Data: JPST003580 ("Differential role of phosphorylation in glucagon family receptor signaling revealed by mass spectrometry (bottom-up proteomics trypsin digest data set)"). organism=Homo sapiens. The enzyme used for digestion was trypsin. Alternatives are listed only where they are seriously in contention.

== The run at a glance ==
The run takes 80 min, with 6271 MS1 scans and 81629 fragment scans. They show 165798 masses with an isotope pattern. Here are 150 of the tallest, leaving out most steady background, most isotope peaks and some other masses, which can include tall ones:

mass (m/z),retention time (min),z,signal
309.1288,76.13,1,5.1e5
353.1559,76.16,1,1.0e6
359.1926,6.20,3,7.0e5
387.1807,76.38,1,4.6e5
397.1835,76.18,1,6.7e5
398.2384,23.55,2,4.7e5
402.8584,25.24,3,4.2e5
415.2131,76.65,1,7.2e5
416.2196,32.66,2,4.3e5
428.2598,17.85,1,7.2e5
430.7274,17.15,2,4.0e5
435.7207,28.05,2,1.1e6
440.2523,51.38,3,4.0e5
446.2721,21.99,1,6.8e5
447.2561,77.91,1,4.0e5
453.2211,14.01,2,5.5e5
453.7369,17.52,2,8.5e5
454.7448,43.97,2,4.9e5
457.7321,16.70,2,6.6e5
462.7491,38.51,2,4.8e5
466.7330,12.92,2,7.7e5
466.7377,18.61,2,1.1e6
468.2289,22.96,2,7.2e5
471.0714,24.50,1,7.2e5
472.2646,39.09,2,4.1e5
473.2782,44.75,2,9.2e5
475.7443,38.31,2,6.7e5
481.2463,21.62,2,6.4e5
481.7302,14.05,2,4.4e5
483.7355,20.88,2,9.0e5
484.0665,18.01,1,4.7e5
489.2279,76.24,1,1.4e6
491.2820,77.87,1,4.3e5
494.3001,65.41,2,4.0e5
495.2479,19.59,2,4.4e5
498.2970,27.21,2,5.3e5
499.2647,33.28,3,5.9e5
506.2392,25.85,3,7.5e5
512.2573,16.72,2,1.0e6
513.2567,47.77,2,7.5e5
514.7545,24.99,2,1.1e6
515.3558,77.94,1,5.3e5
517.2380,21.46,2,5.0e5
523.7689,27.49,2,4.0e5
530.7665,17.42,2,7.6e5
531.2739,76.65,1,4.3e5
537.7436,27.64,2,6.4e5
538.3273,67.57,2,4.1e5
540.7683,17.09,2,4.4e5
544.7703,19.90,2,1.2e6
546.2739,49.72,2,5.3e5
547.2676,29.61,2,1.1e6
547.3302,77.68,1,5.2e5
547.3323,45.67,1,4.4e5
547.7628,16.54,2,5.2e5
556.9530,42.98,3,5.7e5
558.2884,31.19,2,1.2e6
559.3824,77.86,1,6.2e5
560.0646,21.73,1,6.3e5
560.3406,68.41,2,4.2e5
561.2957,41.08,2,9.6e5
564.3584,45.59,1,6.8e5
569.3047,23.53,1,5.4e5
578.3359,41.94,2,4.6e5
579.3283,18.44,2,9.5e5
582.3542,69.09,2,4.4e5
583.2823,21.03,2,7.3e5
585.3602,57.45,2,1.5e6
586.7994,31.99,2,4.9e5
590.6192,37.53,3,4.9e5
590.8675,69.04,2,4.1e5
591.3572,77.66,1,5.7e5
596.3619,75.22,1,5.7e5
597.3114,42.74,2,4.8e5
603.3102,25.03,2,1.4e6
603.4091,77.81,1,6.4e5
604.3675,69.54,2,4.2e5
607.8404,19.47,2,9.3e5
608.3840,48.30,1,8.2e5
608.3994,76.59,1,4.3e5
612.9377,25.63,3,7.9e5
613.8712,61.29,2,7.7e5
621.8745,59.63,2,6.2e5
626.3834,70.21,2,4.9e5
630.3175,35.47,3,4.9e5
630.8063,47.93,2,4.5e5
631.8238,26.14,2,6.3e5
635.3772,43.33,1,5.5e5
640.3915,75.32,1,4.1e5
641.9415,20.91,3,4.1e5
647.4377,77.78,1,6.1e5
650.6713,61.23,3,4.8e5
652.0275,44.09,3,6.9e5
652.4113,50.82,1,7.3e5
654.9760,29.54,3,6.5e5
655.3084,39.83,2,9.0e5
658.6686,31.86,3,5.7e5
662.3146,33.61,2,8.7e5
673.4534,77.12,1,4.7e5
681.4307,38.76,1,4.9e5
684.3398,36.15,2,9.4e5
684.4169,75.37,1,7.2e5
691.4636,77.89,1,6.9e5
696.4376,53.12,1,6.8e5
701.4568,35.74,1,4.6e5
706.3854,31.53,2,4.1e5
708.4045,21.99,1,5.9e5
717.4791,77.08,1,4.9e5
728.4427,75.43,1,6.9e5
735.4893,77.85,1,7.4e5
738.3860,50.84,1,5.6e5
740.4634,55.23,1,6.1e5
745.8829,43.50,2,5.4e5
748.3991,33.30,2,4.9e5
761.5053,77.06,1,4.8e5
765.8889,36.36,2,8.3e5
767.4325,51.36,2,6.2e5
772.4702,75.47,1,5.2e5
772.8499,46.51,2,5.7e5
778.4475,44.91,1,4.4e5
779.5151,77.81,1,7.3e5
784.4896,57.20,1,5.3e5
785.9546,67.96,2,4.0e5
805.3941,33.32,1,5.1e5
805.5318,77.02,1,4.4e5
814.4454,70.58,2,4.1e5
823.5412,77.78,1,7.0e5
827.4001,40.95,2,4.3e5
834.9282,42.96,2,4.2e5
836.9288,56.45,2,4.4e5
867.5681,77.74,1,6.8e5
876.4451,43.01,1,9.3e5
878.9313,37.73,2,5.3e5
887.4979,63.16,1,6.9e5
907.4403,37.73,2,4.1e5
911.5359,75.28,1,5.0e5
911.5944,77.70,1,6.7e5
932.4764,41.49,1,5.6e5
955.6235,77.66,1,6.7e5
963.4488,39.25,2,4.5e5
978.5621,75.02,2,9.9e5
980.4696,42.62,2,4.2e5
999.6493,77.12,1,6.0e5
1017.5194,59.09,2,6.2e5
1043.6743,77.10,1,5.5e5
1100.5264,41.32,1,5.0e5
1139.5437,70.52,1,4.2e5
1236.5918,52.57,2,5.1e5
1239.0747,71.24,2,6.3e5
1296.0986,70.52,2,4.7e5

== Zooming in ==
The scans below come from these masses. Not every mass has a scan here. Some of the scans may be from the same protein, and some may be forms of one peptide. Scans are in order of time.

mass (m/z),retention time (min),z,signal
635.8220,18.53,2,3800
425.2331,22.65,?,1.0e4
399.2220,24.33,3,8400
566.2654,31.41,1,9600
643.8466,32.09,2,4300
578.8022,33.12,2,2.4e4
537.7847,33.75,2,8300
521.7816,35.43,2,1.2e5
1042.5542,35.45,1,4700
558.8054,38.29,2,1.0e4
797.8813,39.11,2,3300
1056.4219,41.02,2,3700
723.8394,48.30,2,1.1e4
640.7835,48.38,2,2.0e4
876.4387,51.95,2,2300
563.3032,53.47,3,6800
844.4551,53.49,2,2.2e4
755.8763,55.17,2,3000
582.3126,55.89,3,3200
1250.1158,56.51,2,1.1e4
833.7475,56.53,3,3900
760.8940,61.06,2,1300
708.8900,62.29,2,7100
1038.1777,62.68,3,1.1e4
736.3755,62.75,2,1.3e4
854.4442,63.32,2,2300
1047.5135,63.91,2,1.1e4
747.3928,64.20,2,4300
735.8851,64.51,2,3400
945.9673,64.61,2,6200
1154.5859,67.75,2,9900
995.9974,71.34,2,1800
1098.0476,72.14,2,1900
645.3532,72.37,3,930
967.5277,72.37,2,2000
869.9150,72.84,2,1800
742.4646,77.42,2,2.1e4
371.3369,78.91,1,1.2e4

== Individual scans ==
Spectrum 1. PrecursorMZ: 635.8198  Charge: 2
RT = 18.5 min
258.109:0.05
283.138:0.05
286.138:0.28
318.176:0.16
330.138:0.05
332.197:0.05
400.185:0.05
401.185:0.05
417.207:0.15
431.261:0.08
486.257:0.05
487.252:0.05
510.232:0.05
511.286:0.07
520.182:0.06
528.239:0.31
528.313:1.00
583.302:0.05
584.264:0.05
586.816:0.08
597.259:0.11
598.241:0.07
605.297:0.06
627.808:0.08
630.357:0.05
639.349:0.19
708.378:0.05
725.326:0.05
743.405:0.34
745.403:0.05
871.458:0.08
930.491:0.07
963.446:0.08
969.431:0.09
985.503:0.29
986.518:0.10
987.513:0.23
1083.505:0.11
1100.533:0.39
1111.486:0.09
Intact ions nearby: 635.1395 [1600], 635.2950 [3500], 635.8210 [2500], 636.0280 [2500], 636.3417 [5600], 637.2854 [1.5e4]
Peptide call: (+57.02)-IDNQSQPLGNK
Match probability: 85%
From: Tropomodulin-1 (TMOD1, P28289)
Assignments: 286.138 is b2, 318.176 is y3, 330.138 is internal NQS, 400.185 is b3, 431.261 is y4, 510.232 is b4-18, 511.286 is y5-17, 528.239 is b4, 528.313 is y5, 597.259 is b5-18, 598.241 is b5-17, 639.349 is y6-17, 725.326 is b6-18, 743.405 is y7, 871.458 is y8, 985.503 is y9, 1083.505 is y10-17, 1100.533 is y10

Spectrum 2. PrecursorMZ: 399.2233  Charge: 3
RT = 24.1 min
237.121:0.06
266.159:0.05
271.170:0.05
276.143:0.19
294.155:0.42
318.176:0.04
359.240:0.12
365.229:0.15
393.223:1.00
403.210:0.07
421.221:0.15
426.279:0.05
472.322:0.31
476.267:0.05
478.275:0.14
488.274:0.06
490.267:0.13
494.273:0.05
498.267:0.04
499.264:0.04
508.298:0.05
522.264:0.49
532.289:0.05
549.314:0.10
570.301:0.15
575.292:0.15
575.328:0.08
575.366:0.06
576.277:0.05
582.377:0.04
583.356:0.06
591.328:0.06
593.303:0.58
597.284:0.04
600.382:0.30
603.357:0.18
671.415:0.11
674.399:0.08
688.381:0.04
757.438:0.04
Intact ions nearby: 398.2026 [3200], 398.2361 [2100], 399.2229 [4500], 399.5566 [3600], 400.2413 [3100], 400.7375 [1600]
Peptide call: TAAFVLAM(+15.99)LSR
Match probability: 65%
From: ATP-dependent RNA helicase DDX19A (DDX19A, Q9NUU7) (or a close relative), if the peptide is right
Assignments: 393.223 is precursor-18(3+), 490.267 is b5, 522.264 is y4, 575.292 is y5-18, 576.277 is y5-17, 593.303 is y5, 603.357 is b6, 674.399 is b7, 688.381 is y6-18

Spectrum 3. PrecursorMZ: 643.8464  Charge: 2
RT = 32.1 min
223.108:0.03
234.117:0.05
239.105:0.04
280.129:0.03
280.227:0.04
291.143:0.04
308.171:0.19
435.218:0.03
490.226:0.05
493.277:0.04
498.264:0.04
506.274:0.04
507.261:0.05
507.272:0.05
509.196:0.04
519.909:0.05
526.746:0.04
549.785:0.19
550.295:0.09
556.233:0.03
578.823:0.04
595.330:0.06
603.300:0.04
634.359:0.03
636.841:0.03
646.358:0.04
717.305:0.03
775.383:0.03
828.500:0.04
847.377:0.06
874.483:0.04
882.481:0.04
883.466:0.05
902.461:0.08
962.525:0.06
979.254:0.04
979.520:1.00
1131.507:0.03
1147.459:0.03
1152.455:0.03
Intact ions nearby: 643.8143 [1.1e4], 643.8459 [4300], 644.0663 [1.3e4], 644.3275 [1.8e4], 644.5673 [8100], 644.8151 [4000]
Peptide call: (+57.02)-IHPTSVISGYR
Match probability: 25%
Alternative assignments: IH(+57.02)PTSVISGYR - 15%
From: T-complex protein 1 subunit alpha (TCP1, P17987), if the peptide is right
Assignments, assuming the first: 308.171 is b2, 506.274 is b4, 549.785 is y10-18(2+), 595.330 is y5, 874.483 is b8-18, 882.481 is y8, 979.520 is y9

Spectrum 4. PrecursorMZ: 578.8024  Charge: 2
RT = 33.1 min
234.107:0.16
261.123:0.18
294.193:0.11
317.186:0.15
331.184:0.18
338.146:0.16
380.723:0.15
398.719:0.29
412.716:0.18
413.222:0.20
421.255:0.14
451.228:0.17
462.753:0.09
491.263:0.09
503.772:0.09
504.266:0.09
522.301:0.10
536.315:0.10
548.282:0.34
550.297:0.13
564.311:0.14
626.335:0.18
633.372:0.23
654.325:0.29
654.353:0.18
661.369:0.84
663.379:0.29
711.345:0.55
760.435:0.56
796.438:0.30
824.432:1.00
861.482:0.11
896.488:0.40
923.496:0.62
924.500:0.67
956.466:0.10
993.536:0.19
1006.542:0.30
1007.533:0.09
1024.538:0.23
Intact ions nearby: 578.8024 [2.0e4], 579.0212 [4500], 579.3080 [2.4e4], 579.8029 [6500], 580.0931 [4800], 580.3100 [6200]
Peptide call: YPIEHGIITN
Match probability: 99%
From: Actin, alpha cardiac muscle 1 (ACTC1, P68032) (or a close relative)
Assignments: 234.107 is y2, 261.123 is b2, 421.255 is internal HGII, 503.772 is b9-18(2+), 654.353 is y6, 896.488 is y8, 923.496 is b8, 924.500 is b8 M+1, 993.536 is y9, 1006.542 is b9-18, 1024.538 is b9

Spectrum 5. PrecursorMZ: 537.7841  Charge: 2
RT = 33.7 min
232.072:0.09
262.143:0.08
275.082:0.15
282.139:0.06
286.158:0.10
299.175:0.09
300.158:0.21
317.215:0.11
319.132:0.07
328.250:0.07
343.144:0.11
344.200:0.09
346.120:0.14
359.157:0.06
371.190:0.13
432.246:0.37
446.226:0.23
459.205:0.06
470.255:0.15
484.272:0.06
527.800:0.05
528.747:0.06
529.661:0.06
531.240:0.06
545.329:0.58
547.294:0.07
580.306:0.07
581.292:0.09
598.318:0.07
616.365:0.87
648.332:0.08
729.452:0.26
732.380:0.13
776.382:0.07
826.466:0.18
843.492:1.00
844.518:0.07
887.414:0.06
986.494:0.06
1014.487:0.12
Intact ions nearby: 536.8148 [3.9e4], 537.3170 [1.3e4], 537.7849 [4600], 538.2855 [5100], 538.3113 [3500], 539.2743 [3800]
Peptide call: AC(+57.02)NIALDAVK
Match probability: 99%
From: T-complex protein 1 subunit gamma (CCT3, P49368)
Assignments: 232.072 is b2, 275.082 is internal C(+57.02)N, 317.215 is y3, 346.120 is b3, 371.190 is internal ALDA, 432.246 is y4, 459.205 is b4, 545.329 is y5, 616.365 is y6, 729.452 is y7, 826.466 is y8-17, 843.492 is y8, 986.494 is y9-17

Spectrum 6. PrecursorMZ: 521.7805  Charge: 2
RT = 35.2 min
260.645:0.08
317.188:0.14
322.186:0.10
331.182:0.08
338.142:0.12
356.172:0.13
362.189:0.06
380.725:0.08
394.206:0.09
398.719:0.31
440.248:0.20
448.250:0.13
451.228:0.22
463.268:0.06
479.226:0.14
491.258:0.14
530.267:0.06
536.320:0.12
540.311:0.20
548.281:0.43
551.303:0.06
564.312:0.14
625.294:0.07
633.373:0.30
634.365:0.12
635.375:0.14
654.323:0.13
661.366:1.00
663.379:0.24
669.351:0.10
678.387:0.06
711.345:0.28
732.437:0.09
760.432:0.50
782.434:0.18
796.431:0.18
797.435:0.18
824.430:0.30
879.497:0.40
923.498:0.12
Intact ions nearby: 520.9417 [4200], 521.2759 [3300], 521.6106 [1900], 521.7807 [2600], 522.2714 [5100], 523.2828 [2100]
Relative to scan 4, the neutral mass is about 114.04 Da lighter. Recurring here: that scan's b8. Moved by the same mass: that scan's y6 to 540.311 (y5 here), y8 to 782.434 (y7 here), y9 to 879.497 (y8 here).
Peptide call: YPIEHGIIT
Match probability: 99%
From: Actin, alpha cardiac muscle 1 (ACTC1, P68032) (or a close relative)
Assignments: 440.248 is y8(2+), 540.311 is y5, 669.351 is y6, 782.434 is y7, 879.497 is y8, 923.498 is b8

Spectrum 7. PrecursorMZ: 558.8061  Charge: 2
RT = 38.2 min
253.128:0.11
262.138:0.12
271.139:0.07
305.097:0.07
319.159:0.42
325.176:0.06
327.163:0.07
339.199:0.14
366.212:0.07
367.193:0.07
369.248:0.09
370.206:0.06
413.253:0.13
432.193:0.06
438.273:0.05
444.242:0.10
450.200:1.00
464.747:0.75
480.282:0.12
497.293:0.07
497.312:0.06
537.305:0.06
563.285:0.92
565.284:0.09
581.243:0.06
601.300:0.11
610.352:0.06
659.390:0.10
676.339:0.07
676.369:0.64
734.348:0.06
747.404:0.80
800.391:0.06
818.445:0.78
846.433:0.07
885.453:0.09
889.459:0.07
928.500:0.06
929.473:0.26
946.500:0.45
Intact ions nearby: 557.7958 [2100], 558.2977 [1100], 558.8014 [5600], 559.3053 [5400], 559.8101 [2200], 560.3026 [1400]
Peptide call: AVQAAILMGDK
Match probability: 99%
From: Heat shock 70 kDa protein 1A (HSPA1A, P0DMV8) (or a close relative)
Assignments: 262.138 is y2, 271.139 is internal QAA, 319.159 is y3, 369.248 is internal AAIL, 370.206 is b4, 432.193 is y4-18, 450.200 is y4, 464.747 is y9-18(2+), 537.305 is b6-17, 563.285 is y5, 676.369 is y6, 747.404 is y7, 818.445 is y8, 928.500 is y9-18, 929.473 is y9-17, 946.500 is y9

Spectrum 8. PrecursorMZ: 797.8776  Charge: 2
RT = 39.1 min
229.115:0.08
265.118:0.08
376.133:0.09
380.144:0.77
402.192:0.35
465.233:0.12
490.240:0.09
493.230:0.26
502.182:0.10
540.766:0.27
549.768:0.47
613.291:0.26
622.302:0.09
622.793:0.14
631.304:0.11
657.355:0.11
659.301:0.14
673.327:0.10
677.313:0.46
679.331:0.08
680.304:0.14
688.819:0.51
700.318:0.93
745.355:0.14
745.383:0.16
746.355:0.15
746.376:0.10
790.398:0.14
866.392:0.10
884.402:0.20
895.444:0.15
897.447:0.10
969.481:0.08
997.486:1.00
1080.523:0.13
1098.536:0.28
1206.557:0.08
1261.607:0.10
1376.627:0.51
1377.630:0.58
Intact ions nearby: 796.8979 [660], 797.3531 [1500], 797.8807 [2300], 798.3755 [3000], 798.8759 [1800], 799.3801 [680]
Peptide call: RMNPNSPSITYDIS
Match probability: 99%
From: Enhancer of rudimentary homolog (ERH, P84090)
Assignments: 265.118 is internal TY, 380.144 is internal TYD, 402.192 is b3, 465.233 is internal SITY, 490.240 is b9-18(2+), 493.230 is internal ITYD, 540.766 is b10-18(2+), 549.768 is b10(2+), 613.291 is b5, 622.302 is b11-18(2+), 622.793 is b11-17(2+), 631.304 is b11(2+), 677.313 is internal PSITYD, 680.304 is b12-17(2+), 688.819 is b12(2+), 700.318 is b6, 745.355 is b13(2+), 866.392 is b8-18, 884.402 is b8, 895.444 is y8, 997.486 is b9, 1080.523 is b10-18, 1098.536 is b10, 1261.607 is b11, 1376.627 is b12, 1377.630 is b12 M+1

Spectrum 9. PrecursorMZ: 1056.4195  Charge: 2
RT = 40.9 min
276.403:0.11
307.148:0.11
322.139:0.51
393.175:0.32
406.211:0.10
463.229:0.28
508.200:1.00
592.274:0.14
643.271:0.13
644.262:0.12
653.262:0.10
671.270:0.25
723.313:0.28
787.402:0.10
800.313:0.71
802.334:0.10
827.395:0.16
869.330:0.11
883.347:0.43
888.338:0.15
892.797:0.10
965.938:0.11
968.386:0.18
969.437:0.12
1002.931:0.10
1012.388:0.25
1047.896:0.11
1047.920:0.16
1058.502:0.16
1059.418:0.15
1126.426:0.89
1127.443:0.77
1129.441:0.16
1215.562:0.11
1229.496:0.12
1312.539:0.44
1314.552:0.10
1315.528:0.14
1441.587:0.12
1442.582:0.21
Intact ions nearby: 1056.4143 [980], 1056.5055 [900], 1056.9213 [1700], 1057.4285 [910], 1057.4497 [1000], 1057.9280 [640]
Peptide call: (+57.02)-TYADYESVNEC(+57.02)MEGVC(+57.02)K
Match probability: 70%
From: Enhancer of rudimentary homolog (ERH, P84090), if the peptide is right
Assignments: 307.148 is y2, 322.139 is b2, 393.175 is b3, 406.211 is y3, 463.229 is y4, 508.200 is b4, 592.274 is y5, 643.271 is a5, 653.262 is b5-18, 671.270 is b5, 723.313 is y6, 800.313 is b6, 869.330 is b7-18, 883.347 is y7, 968.386 is b8-18, 1012.388 is y8, 1047.920 is precursor-17(2+), 1126.426 is y9, 1229.496 is b10, 1312.539 is y11, 1441.587 is y12

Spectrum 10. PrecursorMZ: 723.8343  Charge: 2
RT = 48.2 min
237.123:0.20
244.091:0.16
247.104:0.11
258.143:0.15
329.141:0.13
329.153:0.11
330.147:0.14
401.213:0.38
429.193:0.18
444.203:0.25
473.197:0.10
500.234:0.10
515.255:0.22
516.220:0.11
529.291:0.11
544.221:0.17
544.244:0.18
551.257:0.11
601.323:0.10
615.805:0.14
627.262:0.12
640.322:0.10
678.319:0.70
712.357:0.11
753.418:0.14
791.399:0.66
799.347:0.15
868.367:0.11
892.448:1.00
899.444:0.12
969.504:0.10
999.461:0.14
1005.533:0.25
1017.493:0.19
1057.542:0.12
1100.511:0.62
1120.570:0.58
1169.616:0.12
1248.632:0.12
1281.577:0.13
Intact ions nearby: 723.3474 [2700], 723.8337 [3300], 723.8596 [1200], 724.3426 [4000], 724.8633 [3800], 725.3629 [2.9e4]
Peptide call: none found

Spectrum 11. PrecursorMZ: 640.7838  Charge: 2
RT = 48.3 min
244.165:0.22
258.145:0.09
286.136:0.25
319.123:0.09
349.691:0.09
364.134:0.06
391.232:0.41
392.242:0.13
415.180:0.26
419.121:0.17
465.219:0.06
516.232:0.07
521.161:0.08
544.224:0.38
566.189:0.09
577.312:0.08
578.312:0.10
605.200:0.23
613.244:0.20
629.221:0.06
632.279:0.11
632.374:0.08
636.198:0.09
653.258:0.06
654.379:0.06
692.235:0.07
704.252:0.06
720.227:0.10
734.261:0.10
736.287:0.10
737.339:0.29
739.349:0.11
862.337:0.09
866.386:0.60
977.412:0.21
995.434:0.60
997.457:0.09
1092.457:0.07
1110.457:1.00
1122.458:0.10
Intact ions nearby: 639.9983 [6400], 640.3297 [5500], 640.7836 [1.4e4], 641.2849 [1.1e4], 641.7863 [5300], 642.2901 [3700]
Peptide call: (+57.02)-IDESDGTSANSK
Match probability: 40%
From: Cylicin-1 (CYLC1, P35663), if the peptide is right
Assignments: 258.145 is a2, 286.136 is b2, 415.180 is b3, 632.279 is precursor-17(2+), 862.337 is b8, 866.386 is y9, 977.412 is y10-18, 995.434 is y10, 1092.457 is y11-18, 1110.457 is y11

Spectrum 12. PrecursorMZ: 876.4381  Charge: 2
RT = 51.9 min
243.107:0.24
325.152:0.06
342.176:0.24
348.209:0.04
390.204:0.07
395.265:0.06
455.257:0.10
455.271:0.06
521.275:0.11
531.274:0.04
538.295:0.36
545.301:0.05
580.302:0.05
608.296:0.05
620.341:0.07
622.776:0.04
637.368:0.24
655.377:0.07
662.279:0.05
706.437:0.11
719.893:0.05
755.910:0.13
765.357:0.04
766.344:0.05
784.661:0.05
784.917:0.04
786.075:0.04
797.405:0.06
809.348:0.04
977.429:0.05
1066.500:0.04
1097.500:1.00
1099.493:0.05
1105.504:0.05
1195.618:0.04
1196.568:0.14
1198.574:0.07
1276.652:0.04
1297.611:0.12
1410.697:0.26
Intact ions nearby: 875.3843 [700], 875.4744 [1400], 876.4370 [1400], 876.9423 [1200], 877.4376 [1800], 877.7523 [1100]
Peptide call: (+57.02)-NAVITVPAYFNDSQR
Match probability: 70%
From: Heat shock 70 kDa protein 1A (HSPA1A, P0DMV8) (or a close relative), if the peptide is right
Assignments: 243.107 is b2, 325.152 is b3-17, 342.176 is b3, 390.204 is y3, 455.257 is b4, 538.295 is b5-18, 637.368 is b6-18, 655.377 is b6, 766.344 is y6, 1097.500 is y9, 1196.568 is y10, 1297.611 is y11, 1410.697 is y12

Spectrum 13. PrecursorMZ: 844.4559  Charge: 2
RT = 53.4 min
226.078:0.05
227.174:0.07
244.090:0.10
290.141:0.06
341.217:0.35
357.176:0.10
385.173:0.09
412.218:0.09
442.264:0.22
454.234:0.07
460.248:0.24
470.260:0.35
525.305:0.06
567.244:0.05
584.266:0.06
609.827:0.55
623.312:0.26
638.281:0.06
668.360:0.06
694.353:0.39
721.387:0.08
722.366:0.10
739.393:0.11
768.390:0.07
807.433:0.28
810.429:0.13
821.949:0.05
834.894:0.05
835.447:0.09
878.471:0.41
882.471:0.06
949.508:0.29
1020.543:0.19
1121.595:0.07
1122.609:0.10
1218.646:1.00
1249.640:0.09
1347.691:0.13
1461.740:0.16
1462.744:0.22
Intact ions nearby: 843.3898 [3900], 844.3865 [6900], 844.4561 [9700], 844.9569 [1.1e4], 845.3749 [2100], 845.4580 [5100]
Peptide call: IINEPTAAAIAYGLDR
Match probability: 99%
From: Heat shock 70 kDa protein 1A (HSPA1A, P0DMV8) (or a close relative)
Assignments: 227.174 is b2, 244.090 is internal NE, 290.141 is y2, 341.217 is b3, 357.176 is internal INE, 412.218 is internal PTAAA, 442.264 is a4, 460.248 is y4, 470.260 is b4, 525.305 is internal PTAAAI, 609.827 is y12(2+), 623.312 is y5, 668.360 is b6, 694.353 is y6, 721.387 is b7-18, 722.366 is b7-17, 739.393 is b7, 807.433 is y7, 810.429 is b8, 835.447 is precursor-18(2+), 878.471 is y8, 949.508 is y9, 1020.543 is y10, 1121.595 is y11, 1218.646 is y12, 1347.691 is y13, 1461.740 is y14, 1462.744 is y14 M+1

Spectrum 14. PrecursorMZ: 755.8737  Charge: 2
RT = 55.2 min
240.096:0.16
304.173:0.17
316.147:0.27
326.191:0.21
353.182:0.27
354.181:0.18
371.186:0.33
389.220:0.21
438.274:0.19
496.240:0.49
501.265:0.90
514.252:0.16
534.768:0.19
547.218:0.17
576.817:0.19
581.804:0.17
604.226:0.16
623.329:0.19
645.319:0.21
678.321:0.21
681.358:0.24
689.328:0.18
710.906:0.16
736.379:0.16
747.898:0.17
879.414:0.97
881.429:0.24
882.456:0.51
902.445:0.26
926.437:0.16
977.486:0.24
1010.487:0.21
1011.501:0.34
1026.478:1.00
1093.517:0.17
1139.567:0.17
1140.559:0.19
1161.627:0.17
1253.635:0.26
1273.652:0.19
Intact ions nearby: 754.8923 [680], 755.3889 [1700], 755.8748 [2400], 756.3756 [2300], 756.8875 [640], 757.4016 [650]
Peptide call: EIAEAYLGYPVTNA
Match probability: 60%
From: Heat shock 70 kDa protein 1A (HSPA1A, P0DMV8), if the peptide is right
Assignments: 496.240 is b5-18, 501.265 is y5, 514.252 is b5, 1010.487 is b9

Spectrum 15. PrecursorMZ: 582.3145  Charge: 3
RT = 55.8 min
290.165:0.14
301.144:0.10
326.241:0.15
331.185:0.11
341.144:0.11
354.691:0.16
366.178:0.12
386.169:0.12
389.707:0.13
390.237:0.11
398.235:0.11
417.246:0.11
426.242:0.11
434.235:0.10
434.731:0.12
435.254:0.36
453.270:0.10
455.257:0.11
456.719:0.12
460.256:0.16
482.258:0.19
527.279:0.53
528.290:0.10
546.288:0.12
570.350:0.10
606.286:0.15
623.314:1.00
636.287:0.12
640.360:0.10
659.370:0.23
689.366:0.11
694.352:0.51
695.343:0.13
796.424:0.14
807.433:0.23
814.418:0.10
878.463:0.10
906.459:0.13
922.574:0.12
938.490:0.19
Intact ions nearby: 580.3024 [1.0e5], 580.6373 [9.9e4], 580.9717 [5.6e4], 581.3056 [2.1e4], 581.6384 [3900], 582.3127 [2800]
Compared with scan 13, this peptide measures about 57.02 Da heavier. The peaks in common include that scan's y4, y5, y6, y7 and y8. Moved by the same mass: that scan's b3 to 398.235, b4 to 527.279, b7 to 796.424.
Peptide call: (+57.02)-IINEPTAAAIAYGLDR
Match probability: 75%
From: Heat shock 70 kDa protein 1A (HSPA1A, P0DMV8) (or a close relative), if the peptide is right
Assignments: 341.144 is internal NEP, 398.235 is b3, 460.256 is y4, 527.279 is b4, 606.286 is y5-17, 623.314 is y5, 694.352 is y6, 796.424 is b7, 807.433 is y7, 878.463 is y8, 938.490 is b9

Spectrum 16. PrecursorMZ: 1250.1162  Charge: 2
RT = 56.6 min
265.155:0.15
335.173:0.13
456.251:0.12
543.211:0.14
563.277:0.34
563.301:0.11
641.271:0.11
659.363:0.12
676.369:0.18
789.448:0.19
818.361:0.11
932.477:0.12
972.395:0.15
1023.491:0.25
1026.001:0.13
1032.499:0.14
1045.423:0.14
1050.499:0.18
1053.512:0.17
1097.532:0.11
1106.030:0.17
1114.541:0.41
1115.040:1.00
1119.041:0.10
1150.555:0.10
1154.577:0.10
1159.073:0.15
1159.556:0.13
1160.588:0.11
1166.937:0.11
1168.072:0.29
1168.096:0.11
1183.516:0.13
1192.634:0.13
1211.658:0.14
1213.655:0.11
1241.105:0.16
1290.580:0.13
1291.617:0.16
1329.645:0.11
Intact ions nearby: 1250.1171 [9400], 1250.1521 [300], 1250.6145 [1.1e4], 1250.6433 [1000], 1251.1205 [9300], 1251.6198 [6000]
Peptide call: TVAPSTC(+57.02)SKPTC(+57.02)PPPELLGGPSVF
Match probability: 90%
Assignments: 265.155 is y2, 456.251 is b5, 563.277 is y6, 676.369 is y7, 789.448 is y8, 1026.001 is b20(2+), 1106.030 is y21-17(2+), 1114.541 is y21(2+), 1115.040 is y21(2+) M+1, 1159.073 is b23-17(2+), 1241.105 is precursor-18(2+), 1290.580 is b12

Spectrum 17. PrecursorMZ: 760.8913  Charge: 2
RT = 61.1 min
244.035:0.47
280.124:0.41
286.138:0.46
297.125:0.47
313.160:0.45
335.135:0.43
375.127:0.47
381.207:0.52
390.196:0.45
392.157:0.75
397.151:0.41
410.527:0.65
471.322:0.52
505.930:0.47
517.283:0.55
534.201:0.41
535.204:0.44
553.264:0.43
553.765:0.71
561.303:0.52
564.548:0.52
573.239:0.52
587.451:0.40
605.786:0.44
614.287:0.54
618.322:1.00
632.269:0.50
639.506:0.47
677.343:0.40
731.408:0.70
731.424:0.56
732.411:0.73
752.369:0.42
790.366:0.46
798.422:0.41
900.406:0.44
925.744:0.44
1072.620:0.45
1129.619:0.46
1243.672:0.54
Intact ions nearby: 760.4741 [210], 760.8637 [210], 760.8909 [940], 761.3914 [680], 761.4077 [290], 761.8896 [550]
Peptide call: GGYNGEVILGDIWK
Match probability: 80%
From: Kelch domain-containing protein 10 (KLHDC10, Q6PID8), if the peptide is right
Assignments: 286.138 is internal GEV, 335.135 is internal GYN, 375.127 is b4-17, 392.157 is b4, 561.303 is y4, 618.322 is y5, 731.408 is y6, 752.369 is precursor-17(2+), 790.366 is b8, 1072.620 is y9, 1129.619 is y10, 1243.672 is y11

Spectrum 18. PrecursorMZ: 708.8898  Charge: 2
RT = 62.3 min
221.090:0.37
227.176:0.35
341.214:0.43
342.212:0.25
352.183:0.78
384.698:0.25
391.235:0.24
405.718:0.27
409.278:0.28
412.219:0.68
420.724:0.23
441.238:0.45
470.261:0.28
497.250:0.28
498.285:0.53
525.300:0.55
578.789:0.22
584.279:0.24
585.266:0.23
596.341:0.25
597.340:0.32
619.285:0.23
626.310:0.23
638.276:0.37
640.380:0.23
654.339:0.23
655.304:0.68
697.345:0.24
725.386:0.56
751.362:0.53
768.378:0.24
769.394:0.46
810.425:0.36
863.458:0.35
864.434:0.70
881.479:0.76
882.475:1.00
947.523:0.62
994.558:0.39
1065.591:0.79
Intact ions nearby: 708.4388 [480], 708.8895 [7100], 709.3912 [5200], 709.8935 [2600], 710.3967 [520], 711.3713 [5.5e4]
Against scan 13, this peptide measures about 271.13 Da lighter. Recurring here: scan 13's b2, b3, b4 and b8. Shifted by that mass: that scan's y5 to 352.183 (y3 here), y12 to 947.523 (y10 here).
Peptide call: IINEPTAAAIAYGL
Match probability: 99%
From: Heat shock 70 kDa protein 1A (HSPA1A, P0DMV8) (or a close relative)
Assignments: 227.176 is b2, 341.214 is b3, 352.183 is y3, 412.219 is internal PTAAA, 470.261 is b4, 525.300 is internal PTAAAI, 810.425 is b8, 863.458 is b9-18, 864.434 is b9-17, 881.479 is b9, 947.523 is y10, 994.558 is b10, 1065.591 is b11

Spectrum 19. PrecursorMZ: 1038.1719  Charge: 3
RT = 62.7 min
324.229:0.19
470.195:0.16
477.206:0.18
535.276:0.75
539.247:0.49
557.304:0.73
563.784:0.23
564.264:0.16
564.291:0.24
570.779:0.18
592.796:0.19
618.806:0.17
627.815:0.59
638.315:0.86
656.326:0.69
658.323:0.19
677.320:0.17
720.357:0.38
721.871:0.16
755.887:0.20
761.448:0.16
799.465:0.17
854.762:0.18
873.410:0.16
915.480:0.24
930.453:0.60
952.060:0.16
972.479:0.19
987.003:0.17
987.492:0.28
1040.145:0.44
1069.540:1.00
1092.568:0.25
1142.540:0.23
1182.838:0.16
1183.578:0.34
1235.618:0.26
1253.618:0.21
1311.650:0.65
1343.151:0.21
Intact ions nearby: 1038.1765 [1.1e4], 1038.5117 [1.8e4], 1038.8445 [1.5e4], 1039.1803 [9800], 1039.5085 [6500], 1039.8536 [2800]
Peptide call: (+57.02)-ELEQVC(+57.02)NPIISGLYQGAGGPGPGGFGAQGPK
Match probability: 20%
Alternative assignments: ELE(+57.02)QVC(+57.02)NPIISGLYQGAGGPGPGGFGAQGPK - 10%; E(+57.02)LEQVC(+57.02)NPIISGLYQGAGGPGPGGFGAQGPK - 10%
From: Heat shock 70 kDa protein 1A (HSPA1A, P0DMV8), if the peptide is right
Assignments, assuming the first: 324.229 is internal PII, 535.276 is y12(2+), 539.247 is b4-18, 557.304 is y6, 563.784 is y13(2+), 564.291 is y13(2+) M+1, 627.815 is y15(2+), 638.315 is b5-18, 656.326 is b5, 720.357 is y17(2+), 915.480 is y10, 930.453 is y21(2+), 972.479 is y11, 987.003 is y22(2+), 1069.540 is y12, 1183.578 is y14, 1235.618 is b10-18, 1253.618 is b10, 1311.650 is y16

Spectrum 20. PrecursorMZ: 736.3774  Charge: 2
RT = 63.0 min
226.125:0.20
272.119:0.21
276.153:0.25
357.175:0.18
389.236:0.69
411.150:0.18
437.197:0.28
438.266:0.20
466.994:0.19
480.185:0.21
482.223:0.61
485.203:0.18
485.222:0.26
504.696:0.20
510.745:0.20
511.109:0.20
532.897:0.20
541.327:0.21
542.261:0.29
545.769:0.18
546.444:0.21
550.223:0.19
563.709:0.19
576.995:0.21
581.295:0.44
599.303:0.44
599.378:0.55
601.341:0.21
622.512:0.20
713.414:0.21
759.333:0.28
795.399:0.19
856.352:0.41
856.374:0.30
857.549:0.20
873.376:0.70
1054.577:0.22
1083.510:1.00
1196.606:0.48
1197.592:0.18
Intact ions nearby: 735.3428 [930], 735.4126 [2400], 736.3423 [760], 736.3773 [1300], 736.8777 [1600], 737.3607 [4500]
Peptide call: ELEQVC(+57.02)NPIISGL
Match probability: 85%
From: Heat shock 70 kDa protein 1A (HSPA1A, P0DMV8)
Assignments: 276.153 is y3, 357.175 is internal EQV, 389.236 is y4, 482.223 is b4-18, 581.295 is b5-18, 599.303 is b5, 599.378 is y6, 713.414 is y7, 759.333 is b6, 856.352 is b7-17, 873.376 is b7, 1083.510 is b9, 1196.606 is b10

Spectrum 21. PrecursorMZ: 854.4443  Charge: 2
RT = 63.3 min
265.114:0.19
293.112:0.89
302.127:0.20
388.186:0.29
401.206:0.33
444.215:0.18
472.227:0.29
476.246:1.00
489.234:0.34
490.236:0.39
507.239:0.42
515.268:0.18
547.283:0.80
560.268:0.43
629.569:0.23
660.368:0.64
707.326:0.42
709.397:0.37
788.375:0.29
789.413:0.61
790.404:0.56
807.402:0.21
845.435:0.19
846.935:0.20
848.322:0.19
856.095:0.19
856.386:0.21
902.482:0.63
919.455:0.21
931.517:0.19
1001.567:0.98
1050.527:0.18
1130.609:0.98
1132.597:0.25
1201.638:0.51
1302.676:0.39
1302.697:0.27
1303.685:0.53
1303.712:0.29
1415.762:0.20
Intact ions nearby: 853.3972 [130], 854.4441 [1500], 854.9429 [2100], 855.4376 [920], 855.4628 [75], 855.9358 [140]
Peptide call: EYLTAEVLELAGNASK
Match probability: 99%
From: Histone H2A.Z (H2AZ1, P0C0S5) (or a close relative)
Assignments: 265.114 is a2, 293.112 is b2, 388.186 is b3-18, 401.206 is internal TAEV, 476.246 is y5, 489.234 is b4-18, 507.239 is b4, 547.283 is y6, 560.268 is b5-18, 660.368 is y7, 707.326 is b6, 788.375 is b7-18, 789.413 is y8, 845.435 is precursor-18(2+), 902.482 is y9, 1001.567 is y10, 1130.609 is y11, 1201.638 is y12, 1302.697 is y13, 1303.712 is y13 M+1, 1415.762 is y14

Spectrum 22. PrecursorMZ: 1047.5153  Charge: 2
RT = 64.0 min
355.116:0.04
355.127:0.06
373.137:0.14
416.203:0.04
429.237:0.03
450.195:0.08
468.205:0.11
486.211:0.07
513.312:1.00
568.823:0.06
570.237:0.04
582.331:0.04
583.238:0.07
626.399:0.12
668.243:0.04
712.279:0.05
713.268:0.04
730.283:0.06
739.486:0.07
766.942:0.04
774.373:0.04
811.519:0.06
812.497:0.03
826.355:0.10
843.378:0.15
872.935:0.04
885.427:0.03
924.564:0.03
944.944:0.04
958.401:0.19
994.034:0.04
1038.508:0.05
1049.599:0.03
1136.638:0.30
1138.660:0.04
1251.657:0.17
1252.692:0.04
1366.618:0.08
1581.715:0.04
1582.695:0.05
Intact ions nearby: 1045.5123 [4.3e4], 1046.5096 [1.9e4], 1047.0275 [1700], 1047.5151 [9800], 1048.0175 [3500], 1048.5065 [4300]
Peptide call: ENELDELDPDNALLPAGLR
Match probability: 99%
From: Tropomodulin-1 (TMOD1, P28289)
Assignments: 355.127 is b3-18, 373.137 is b3, 468.205 is b4-18, 486.211 is b4, 513.312 is y5, 568.823 is y11(2+), 583.238 is b5-18, 626.399 is y6, 712.279 is b6-18, 713.268 is b6-17, 730.283 is b6, 739.486 is y7, 826.355 is b7-17, 843.378 is b7, 924.564 is y9, 958.401 is b8, 1038.508 is precursor-18(2+), 1136.638 is y11, 1251.657 is y12, 1581.715 is b14

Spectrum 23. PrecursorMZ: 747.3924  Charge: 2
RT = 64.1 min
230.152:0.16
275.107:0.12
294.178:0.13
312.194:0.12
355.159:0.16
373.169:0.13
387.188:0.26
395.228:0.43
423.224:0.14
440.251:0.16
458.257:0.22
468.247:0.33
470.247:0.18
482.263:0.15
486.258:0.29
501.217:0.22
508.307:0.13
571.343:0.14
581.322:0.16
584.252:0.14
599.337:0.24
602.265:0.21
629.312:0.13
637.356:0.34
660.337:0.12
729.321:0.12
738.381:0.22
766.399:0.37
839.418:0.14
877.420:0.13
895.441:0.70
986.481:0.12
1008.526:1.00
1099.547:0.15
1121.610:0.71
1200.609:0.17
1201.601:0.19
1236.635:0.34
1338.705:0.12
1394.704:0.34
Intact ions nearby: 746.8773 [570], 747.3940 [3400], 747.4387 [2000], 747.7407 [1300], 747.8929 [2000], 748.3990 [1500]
Peptide call: VGTDLLEEEITKF
Match probability: 99%
From: Elongation factor 1-delta (EEF1D, P29692)
Assignments: 230.152 is a3, 294.178 is y2, 355.159 is b4-18, 373.169 is b4, 387.188 is internal GTDL, 395.228 is y3, 458.257 is a5, 468.247 is b5-18, 486.258 is b5, 501.217 is internal LEEE, 508.307 is y4, 571.343 is a6, 581.322 is b6-18, 599.337 is b6, 637.356 is y5, 660.337 is y11-18(2+), 738.381 is precursor-18(2+), 766.399 is y6, 839.418 is b8-18, 877.420 is y7-18, 895.441 is y7, 986.481 is b9, 1008.526 is y8, 1099.547 is b10, 1121.610 is y9, 1200.609 is b11, 1236.635 is y10, 1394.704 is y12

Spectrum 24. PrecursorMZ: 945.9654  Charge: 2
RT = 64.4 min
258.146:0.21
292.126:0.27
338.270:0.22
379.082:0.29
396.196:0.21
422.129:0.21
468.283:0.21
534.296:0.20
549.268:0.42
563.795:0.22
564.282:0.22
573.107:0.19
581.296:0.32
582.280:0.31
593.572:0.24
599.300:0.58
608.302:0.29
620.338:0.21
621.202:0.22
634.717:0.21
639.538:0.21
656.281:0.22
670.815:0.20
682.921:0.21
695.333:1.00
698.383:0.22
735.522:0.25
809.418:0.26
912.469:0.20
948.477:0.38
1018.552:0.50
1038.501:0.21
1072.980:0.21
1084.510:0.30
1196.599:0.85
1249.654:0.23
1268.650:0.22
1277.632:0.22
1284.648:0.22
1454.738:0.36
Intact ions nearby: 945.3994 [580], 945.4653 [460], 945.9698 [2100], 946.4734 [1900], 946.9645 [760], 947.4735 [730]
Compared with scan 20, the neutral mass is about 419.18 Da heavier. Shared peaks include scan 20's b5 and b10. Shifted by that mass: that scan's y3 to 695.333 (y7 here), y6 to 1018.552 (y10 here).
Peptide call: ELEQVC(+57.02)NPIISGLYQGA
Match probability: 90%
From: Heat shock 70 kDa protein 1A (HSPA1A, P0DMV8)
Assignments: 258.146 is internal ISG, 468.283 is internal PIISG, 581.296 is b5-18, 582.280 is b5-17, 599.300 is b5, 608.302 is y6, 695.333 is y7, 1018.552 is y10, 1196.599 is b10

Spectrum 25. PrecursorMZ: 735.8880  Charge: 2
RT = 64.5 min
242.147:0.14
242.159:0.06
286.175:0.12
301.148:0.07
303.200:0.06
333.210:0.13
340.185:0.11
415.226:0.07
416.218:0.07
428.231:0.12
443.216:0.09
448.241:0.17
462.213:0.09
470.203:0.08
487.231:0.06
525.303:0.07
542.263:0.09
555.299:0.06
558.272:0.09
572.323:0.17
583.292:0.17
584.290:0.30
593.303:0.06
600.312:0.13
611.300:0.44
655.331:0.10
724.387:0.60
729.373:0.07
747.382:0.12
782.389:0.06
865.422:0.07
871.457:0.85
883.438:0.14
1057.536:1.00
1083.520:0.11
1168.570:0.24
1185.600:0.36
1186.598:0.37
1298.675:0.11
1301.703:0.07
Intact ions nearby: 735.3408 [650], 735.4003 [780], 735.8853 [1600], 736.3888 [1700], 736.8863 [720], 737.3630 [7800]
Peptide call: TALQWFIYDSVK
Match probability: 99%
From: Isoform B of Solute carrier family 25 member 3 (SLC25A3, Q00325-2) (or a close relative)
Assignments: 286.175 is b3, 333.210 is y3, 428.231 is internal LQW, 448.241 is y4, 462.213 is internal QWF, 583.292 is b5-17, 584.290 is y9-18(2+), 593.303 is y9(2+), 600.312 is b5, 611.300 is y5, 724.387 is y6, 729.373 is b6-18, 747.382 is b6, 871.457 is y7, 1057.536 is y8, 1168.570 is y9-17, 1185.600 is y9, 1186.598 is y9 M+1, 1298.675 is y10

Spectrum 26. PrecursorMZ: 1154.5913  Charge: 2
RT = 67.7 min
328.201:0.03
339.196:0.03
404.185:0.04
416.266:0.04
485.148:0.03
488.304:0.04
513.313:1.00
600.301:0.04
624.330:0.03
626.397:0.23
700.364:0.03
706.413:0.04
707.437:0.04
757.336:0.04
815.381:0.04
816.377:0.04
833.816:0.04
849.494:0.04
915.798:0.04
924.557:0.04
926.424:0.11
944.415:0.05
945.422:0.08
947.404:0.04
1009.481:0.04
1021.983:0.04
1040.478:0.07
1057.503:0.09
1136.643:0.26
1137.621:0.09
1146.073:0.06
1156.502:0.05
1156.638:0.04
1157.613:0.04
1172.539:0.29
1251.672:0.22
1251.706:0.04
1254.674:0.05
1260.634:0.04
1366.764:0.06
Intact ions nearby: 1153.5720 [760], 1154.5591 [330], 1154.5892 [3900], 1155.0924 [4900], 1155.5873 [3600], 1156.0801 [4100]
Against scan 22, this peptide measures about 214.15 Da heavier. Shared peaks include scan 22's y5, y6, y9, y11 and y12. Shifted by that mass: that scan's b4 to 700.364 (b6 here), b6 to 944.415 (b8 here), b8 to 1172.539 (b10 here).
Peptide call: TLENELDELDPDNALLPAGLR
Match probability: 90%
From: Tropomodulin-1 (TMOD1, P28289)
Assignments: 328.201 is y3-17, 416.266 is y4, 513.313 is y5, 626.397 is y6, 700.364 is b6, 815.381 is b7, 924.557 is y9, 926.424 is b8-18, 944.415 is b8, 1040.478 is b9-17, 1057.503 is b9, 1136.643 is y11, 1146.073 is precursor-17(2+), 1172.539 is b10, 1251.672 is y12

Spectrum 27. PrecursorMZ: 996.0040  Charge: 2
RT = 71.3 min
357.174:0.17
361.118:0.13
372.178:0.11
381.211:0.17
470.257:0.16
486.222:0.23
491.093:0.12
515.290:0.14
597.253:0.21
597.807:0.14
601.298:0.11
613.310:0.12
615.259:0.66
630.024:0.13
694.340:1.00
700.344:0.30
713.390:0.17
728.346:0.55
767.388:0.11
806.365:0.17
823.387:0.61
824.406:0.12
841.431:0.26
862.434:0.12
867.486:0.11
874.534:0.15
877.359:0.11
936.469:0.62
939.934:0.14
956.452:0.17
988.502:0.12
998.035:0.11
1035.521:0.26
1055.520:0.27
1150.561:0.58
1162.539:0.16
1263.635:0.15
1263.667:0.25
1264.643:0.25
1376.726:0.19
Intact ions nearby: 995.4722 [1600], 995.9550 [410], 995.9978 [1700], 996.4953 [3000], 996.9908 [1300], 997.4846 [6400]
Peptide call: NELEEILDVIEPSEFSK
Match probability: 99%
From: Serine/threonine-protein phosphatase 2A 56 kDa regulatory subunit delta isoform (PPP2R5D, Q14738)
Assignments: 357.174 is b3, 372.178 is internal ELE, 381.211 is y3, 486.222 is b4, 597.253 is b5-18, 615.259 is b5, 694.340 is y6, 728.346 is b6, 806.365 is y7-17, 823.387 is y7, 824.406 is b7-17, 841.431 is b7, 936.469 is y8, 956.452 is b8, 1035.521 is y9, 1055.520 is b9, 1150.561 is y10, 1263.635 is y11, 1376.726 is y12

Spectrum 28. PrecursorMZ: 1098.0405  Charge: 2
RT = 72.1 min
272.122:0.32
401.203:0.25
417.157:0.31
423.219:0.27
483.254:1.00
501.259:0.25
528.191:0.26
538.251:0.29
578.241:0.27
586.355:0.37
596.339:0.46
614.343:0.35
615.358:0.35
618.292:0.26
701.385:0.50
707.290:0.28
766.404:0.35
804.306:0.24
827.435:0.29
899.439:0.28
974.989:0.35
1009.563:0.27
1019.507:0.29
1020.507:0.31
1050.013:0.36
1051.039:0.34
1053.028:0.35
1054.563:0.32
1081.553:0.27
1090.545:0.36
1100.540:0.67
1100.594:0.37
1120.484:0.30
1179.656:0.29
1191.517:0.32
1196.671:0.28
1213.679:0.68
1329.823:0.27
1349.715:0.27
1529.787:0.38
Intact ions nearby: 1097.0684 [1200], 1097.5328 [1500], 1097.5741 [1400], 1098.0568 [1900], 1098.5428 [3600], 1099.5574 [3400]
Peptide call: ASGATILSTLANLEGEETFEAA
Match probability: 90%
From: T-complex protein 1 subunit alpha (TCP1, P17987)
Assignments: 272.122 is y3-18, 483.254 is b6-18, 538.251 is y5, 586.355 is a7, 596.339 is b7-18, 614.343 is b7, 701.385 is b8, 1100.594 is b12, 1191.517 is y11-18, 1213.679 is b13

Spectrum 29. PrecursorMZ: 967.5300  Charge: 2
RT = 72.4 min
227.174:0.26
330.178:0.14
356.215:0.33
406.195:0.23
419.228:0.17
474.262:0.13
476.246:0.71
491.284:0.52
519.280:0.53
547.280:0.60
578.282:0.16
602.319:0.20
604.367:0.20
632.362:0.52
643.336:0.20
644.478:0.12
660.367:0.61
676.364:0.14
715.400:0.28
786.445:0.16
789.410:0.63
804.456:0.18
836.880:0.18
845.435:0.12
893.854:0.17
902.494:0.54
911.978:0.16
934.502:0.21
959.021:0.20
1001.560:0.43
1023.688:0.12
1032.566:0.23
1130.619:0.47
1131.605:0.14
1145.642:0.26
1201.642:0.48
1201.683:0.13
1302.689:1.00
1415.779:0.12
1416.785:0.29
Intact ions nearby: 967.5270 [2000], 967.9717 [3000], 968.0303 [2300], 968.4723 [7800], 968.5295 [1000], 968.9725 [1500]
Compared with scan 21, the neutral mass is about 226.17 Da heavier. Shared peaks include that scan's y7, y8, y9, y10, y11, y12, y13 and y14. Shifted by that mass: that scan's b2 to 519.280 (b4 here).
Peptide call: ILEYLTAEVLELAGNASK
Match probability: 99%
From: Histone H2A.Z (H2AZ1, P0C0S5) (or a close relative)
Assignments: 227.174 is b2, 356.215 is b3, 406.195 is internal LEY, 419.228 is y4, 476.246 is y5, 491.284 is a4, 519.280 is b4, 547.280 is y6, 604.367 is a5, 632.362 is b5, 643.336 is y7-17, 660.367 is y7, 715.400 is b6-18, 786.445 is b7-18, 789.410 is y8, 804.456 is b7, 845.435 is y16-18(2+), 902.494 is y9, 959.021 is precursor-17(2+), 1001.560 is y10, 1032.566 is b9, 1130.619 is y11, 1145.642 is b10, 1201.642 is y12, 1302.689 is y13, 1415.779 is y14

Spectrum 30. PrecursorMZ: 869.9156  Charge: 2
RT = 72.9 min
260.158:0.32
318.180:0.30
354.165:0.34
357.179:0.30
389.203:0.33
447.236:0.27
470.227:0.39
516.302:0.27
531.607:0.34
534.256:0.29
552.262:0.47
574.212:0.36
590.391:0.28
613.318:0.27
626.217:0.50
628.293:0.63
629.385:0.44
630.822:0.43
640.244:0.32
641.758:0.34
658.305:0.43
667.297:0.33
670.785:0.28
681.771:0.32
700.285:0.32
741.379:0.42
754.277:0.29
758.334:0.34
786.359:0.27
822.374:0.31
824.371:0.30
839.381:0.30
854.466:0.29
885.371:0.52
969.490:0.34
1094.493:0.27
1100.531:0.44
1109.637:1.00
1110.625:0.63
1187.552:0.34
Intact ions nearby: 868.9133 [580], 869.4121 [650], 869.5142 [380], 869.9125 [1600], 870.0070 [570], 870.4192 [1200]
Peptide call: GVDLDQLLDMSYEQL
Match probability: 99%
From: Small ribosomal subunit protein uS19 (RPS15, P62841)
Assignments: 260.158 is y2, 357.179 is internal LDQ, 389.203 is y3, 534.256 is y4-18, 552.262 is y4, 628.293 is b6, 741.379 is b7, 854.466 is b8, 885.371 is y7, 969.490 is b9, 1094.493 is y9-17, 1100.531 is b10, 1187.552 is b11

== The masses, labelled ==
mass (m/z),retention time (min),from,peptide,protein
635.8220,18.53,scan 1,(+57.02)-IDNQSQPLGNK,TMOD1
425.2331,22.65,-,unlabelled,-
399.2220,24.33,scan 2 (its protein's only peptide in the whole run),TAAFVLAM(+15.99)LSR (uncertain),"DDX19A (or a close relative), if the peptide is right (rests on one peptide)"
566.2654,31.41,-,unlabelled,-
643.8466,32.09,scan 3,(+57.02)-IHPTSVISGYR (only a guess),"TCP1, if the peptide is right"
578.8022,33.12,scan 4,YPIEHGIITN,ACTC1 (or a close relative)
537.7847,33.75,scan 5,AC(+57.02)NIALDAVK,CCT3
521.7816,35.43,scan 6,YPIEHGIIT,ACTC1 (or a close relative)
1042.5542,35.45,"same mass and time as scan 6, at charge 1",YPIEHGIIT,ACTC1 (or a close relative)
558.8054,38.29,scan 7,AVQAAILMGDK,HSPA1A (or a close relative)
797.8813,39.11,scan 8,RMNPNSPSITYDIS,ERH
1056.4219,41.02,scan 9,(+57.02)-TYADYESVNEC(+57.02)MEGVC(+57.02)K (uncertain),"ERH, if the peptide is right"
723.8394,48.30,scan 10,unlabelled,-
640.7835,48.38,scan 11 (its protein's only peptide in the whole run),(+57.02)-IDESDGTSANSK (only a guess),"CYLC1, if the peptide is right (rests on one peptide)"
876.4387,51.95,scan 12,(+57.02)-NAVITVPAYFNDSQR (uncertain),"HSPA1A (or a close relative), if the peptide is right"
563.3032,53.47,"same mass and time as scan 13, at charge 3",IINEPTAAAIAYGLDR,HSPA1A (or a close relative)
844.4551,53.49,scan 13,IINEPTAAAIAYGLDR,HSPA1A (or a close relative)
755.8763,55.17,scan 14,EIAEAYLGYPVTNA (uncertain),"HSPA1A, if the peptide is right"
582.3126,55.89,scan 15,(+57.02)-IINEPTAAAIAYGLDR (uncertain),"HSPA1A (or a close relative), if the peptide is right"
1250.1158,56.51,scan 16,TVAPSTC(+57.02)SKPTC(+57.02)PPPELLGGPSVF,-
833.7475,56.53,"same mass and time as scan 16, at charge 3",TVAPSTC(+57.02)SKPTC(+57.02)PPPELLGGPSVF,-
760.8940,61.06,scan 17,GGYNGEVILGDIWK (uncertain),"KLHDC10, if the peptide is right"
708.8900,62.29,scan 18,IINEPTAAAIAYGL,HSPA1A (or a close relative)
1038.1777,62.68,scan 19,(+57.02)-ELEQVC(+57.02)NPIISGLYQGAGGPGPGGFGAQGPK (only a guess),"HSPA1A, if the peptide is right"
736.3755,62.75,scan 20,ELEQVC(+57.02)NPIISGL,HSPA1A
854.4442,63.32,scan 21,EYLTAEVLELAGNASK,H2AZ1 (or a close relative)
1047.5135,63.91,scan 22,ENELDELDPDNALLPAGLR,TMOD1
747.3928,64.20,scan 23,VGTDLLEEEITKF,EEF1D
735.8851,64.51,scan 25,TALQWFIYDSVK,SLC25A3 (or a close relative)
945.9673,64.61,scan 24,ELEQVC(+57.02)NPIISGLYQGA,HSPA1A
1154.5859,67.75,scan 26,TLENELDELDPDNALLPAGLR,TMOD1
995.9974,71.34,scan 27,NELEEILDVIEPSEFSK,PPP2R5D
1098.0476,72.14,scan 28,ASGATILSTLANLEGEETFEAA,TCP1
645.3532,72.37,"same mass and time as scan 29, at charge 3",ILEYLTAEVLELAGNASK,H2AZ1 (or a close relative)
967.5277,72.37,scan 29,ILEYLTAEVLELAGNASK,H2AZ1 (or a close relative)
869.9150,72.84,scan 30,GVDLDQLLDMSYEQL,RPS15
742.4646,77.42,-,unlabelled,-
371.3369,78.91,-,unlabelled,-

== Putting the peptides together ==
- Scans 1, 22 and 26: 3 peptides of Tropomodulin-1 (TMOD1, P28289). These scans cover residues 29-49 and 287-297 of its 359 residues.
- Scans 4 and 6: 2 peptides of Actin, alpha cardiac muscle 1 (ACTC1, P68032). These scans cover residues 71-80 of its 377 residues. Each could also come from a close relative.
- Scans 7, 13, 18, 20 and 24: 5 peptides of Heat shock 70 kDa protein 1A (HSPA1A, P0DMV8). These scans cover residues 172-187, 374-384 and 598-614 of its 641 residues. 3 of the peptides could also come from a close relative. Scans 12, 14, 15 and 19 may belong here too.
- Scans 21 and 29: 2 peptides of Histone H2A.Z (H2AZ1, P0C0S5). These scans cover residues 58-75 of its 128 residues. Each could also come from a close relative.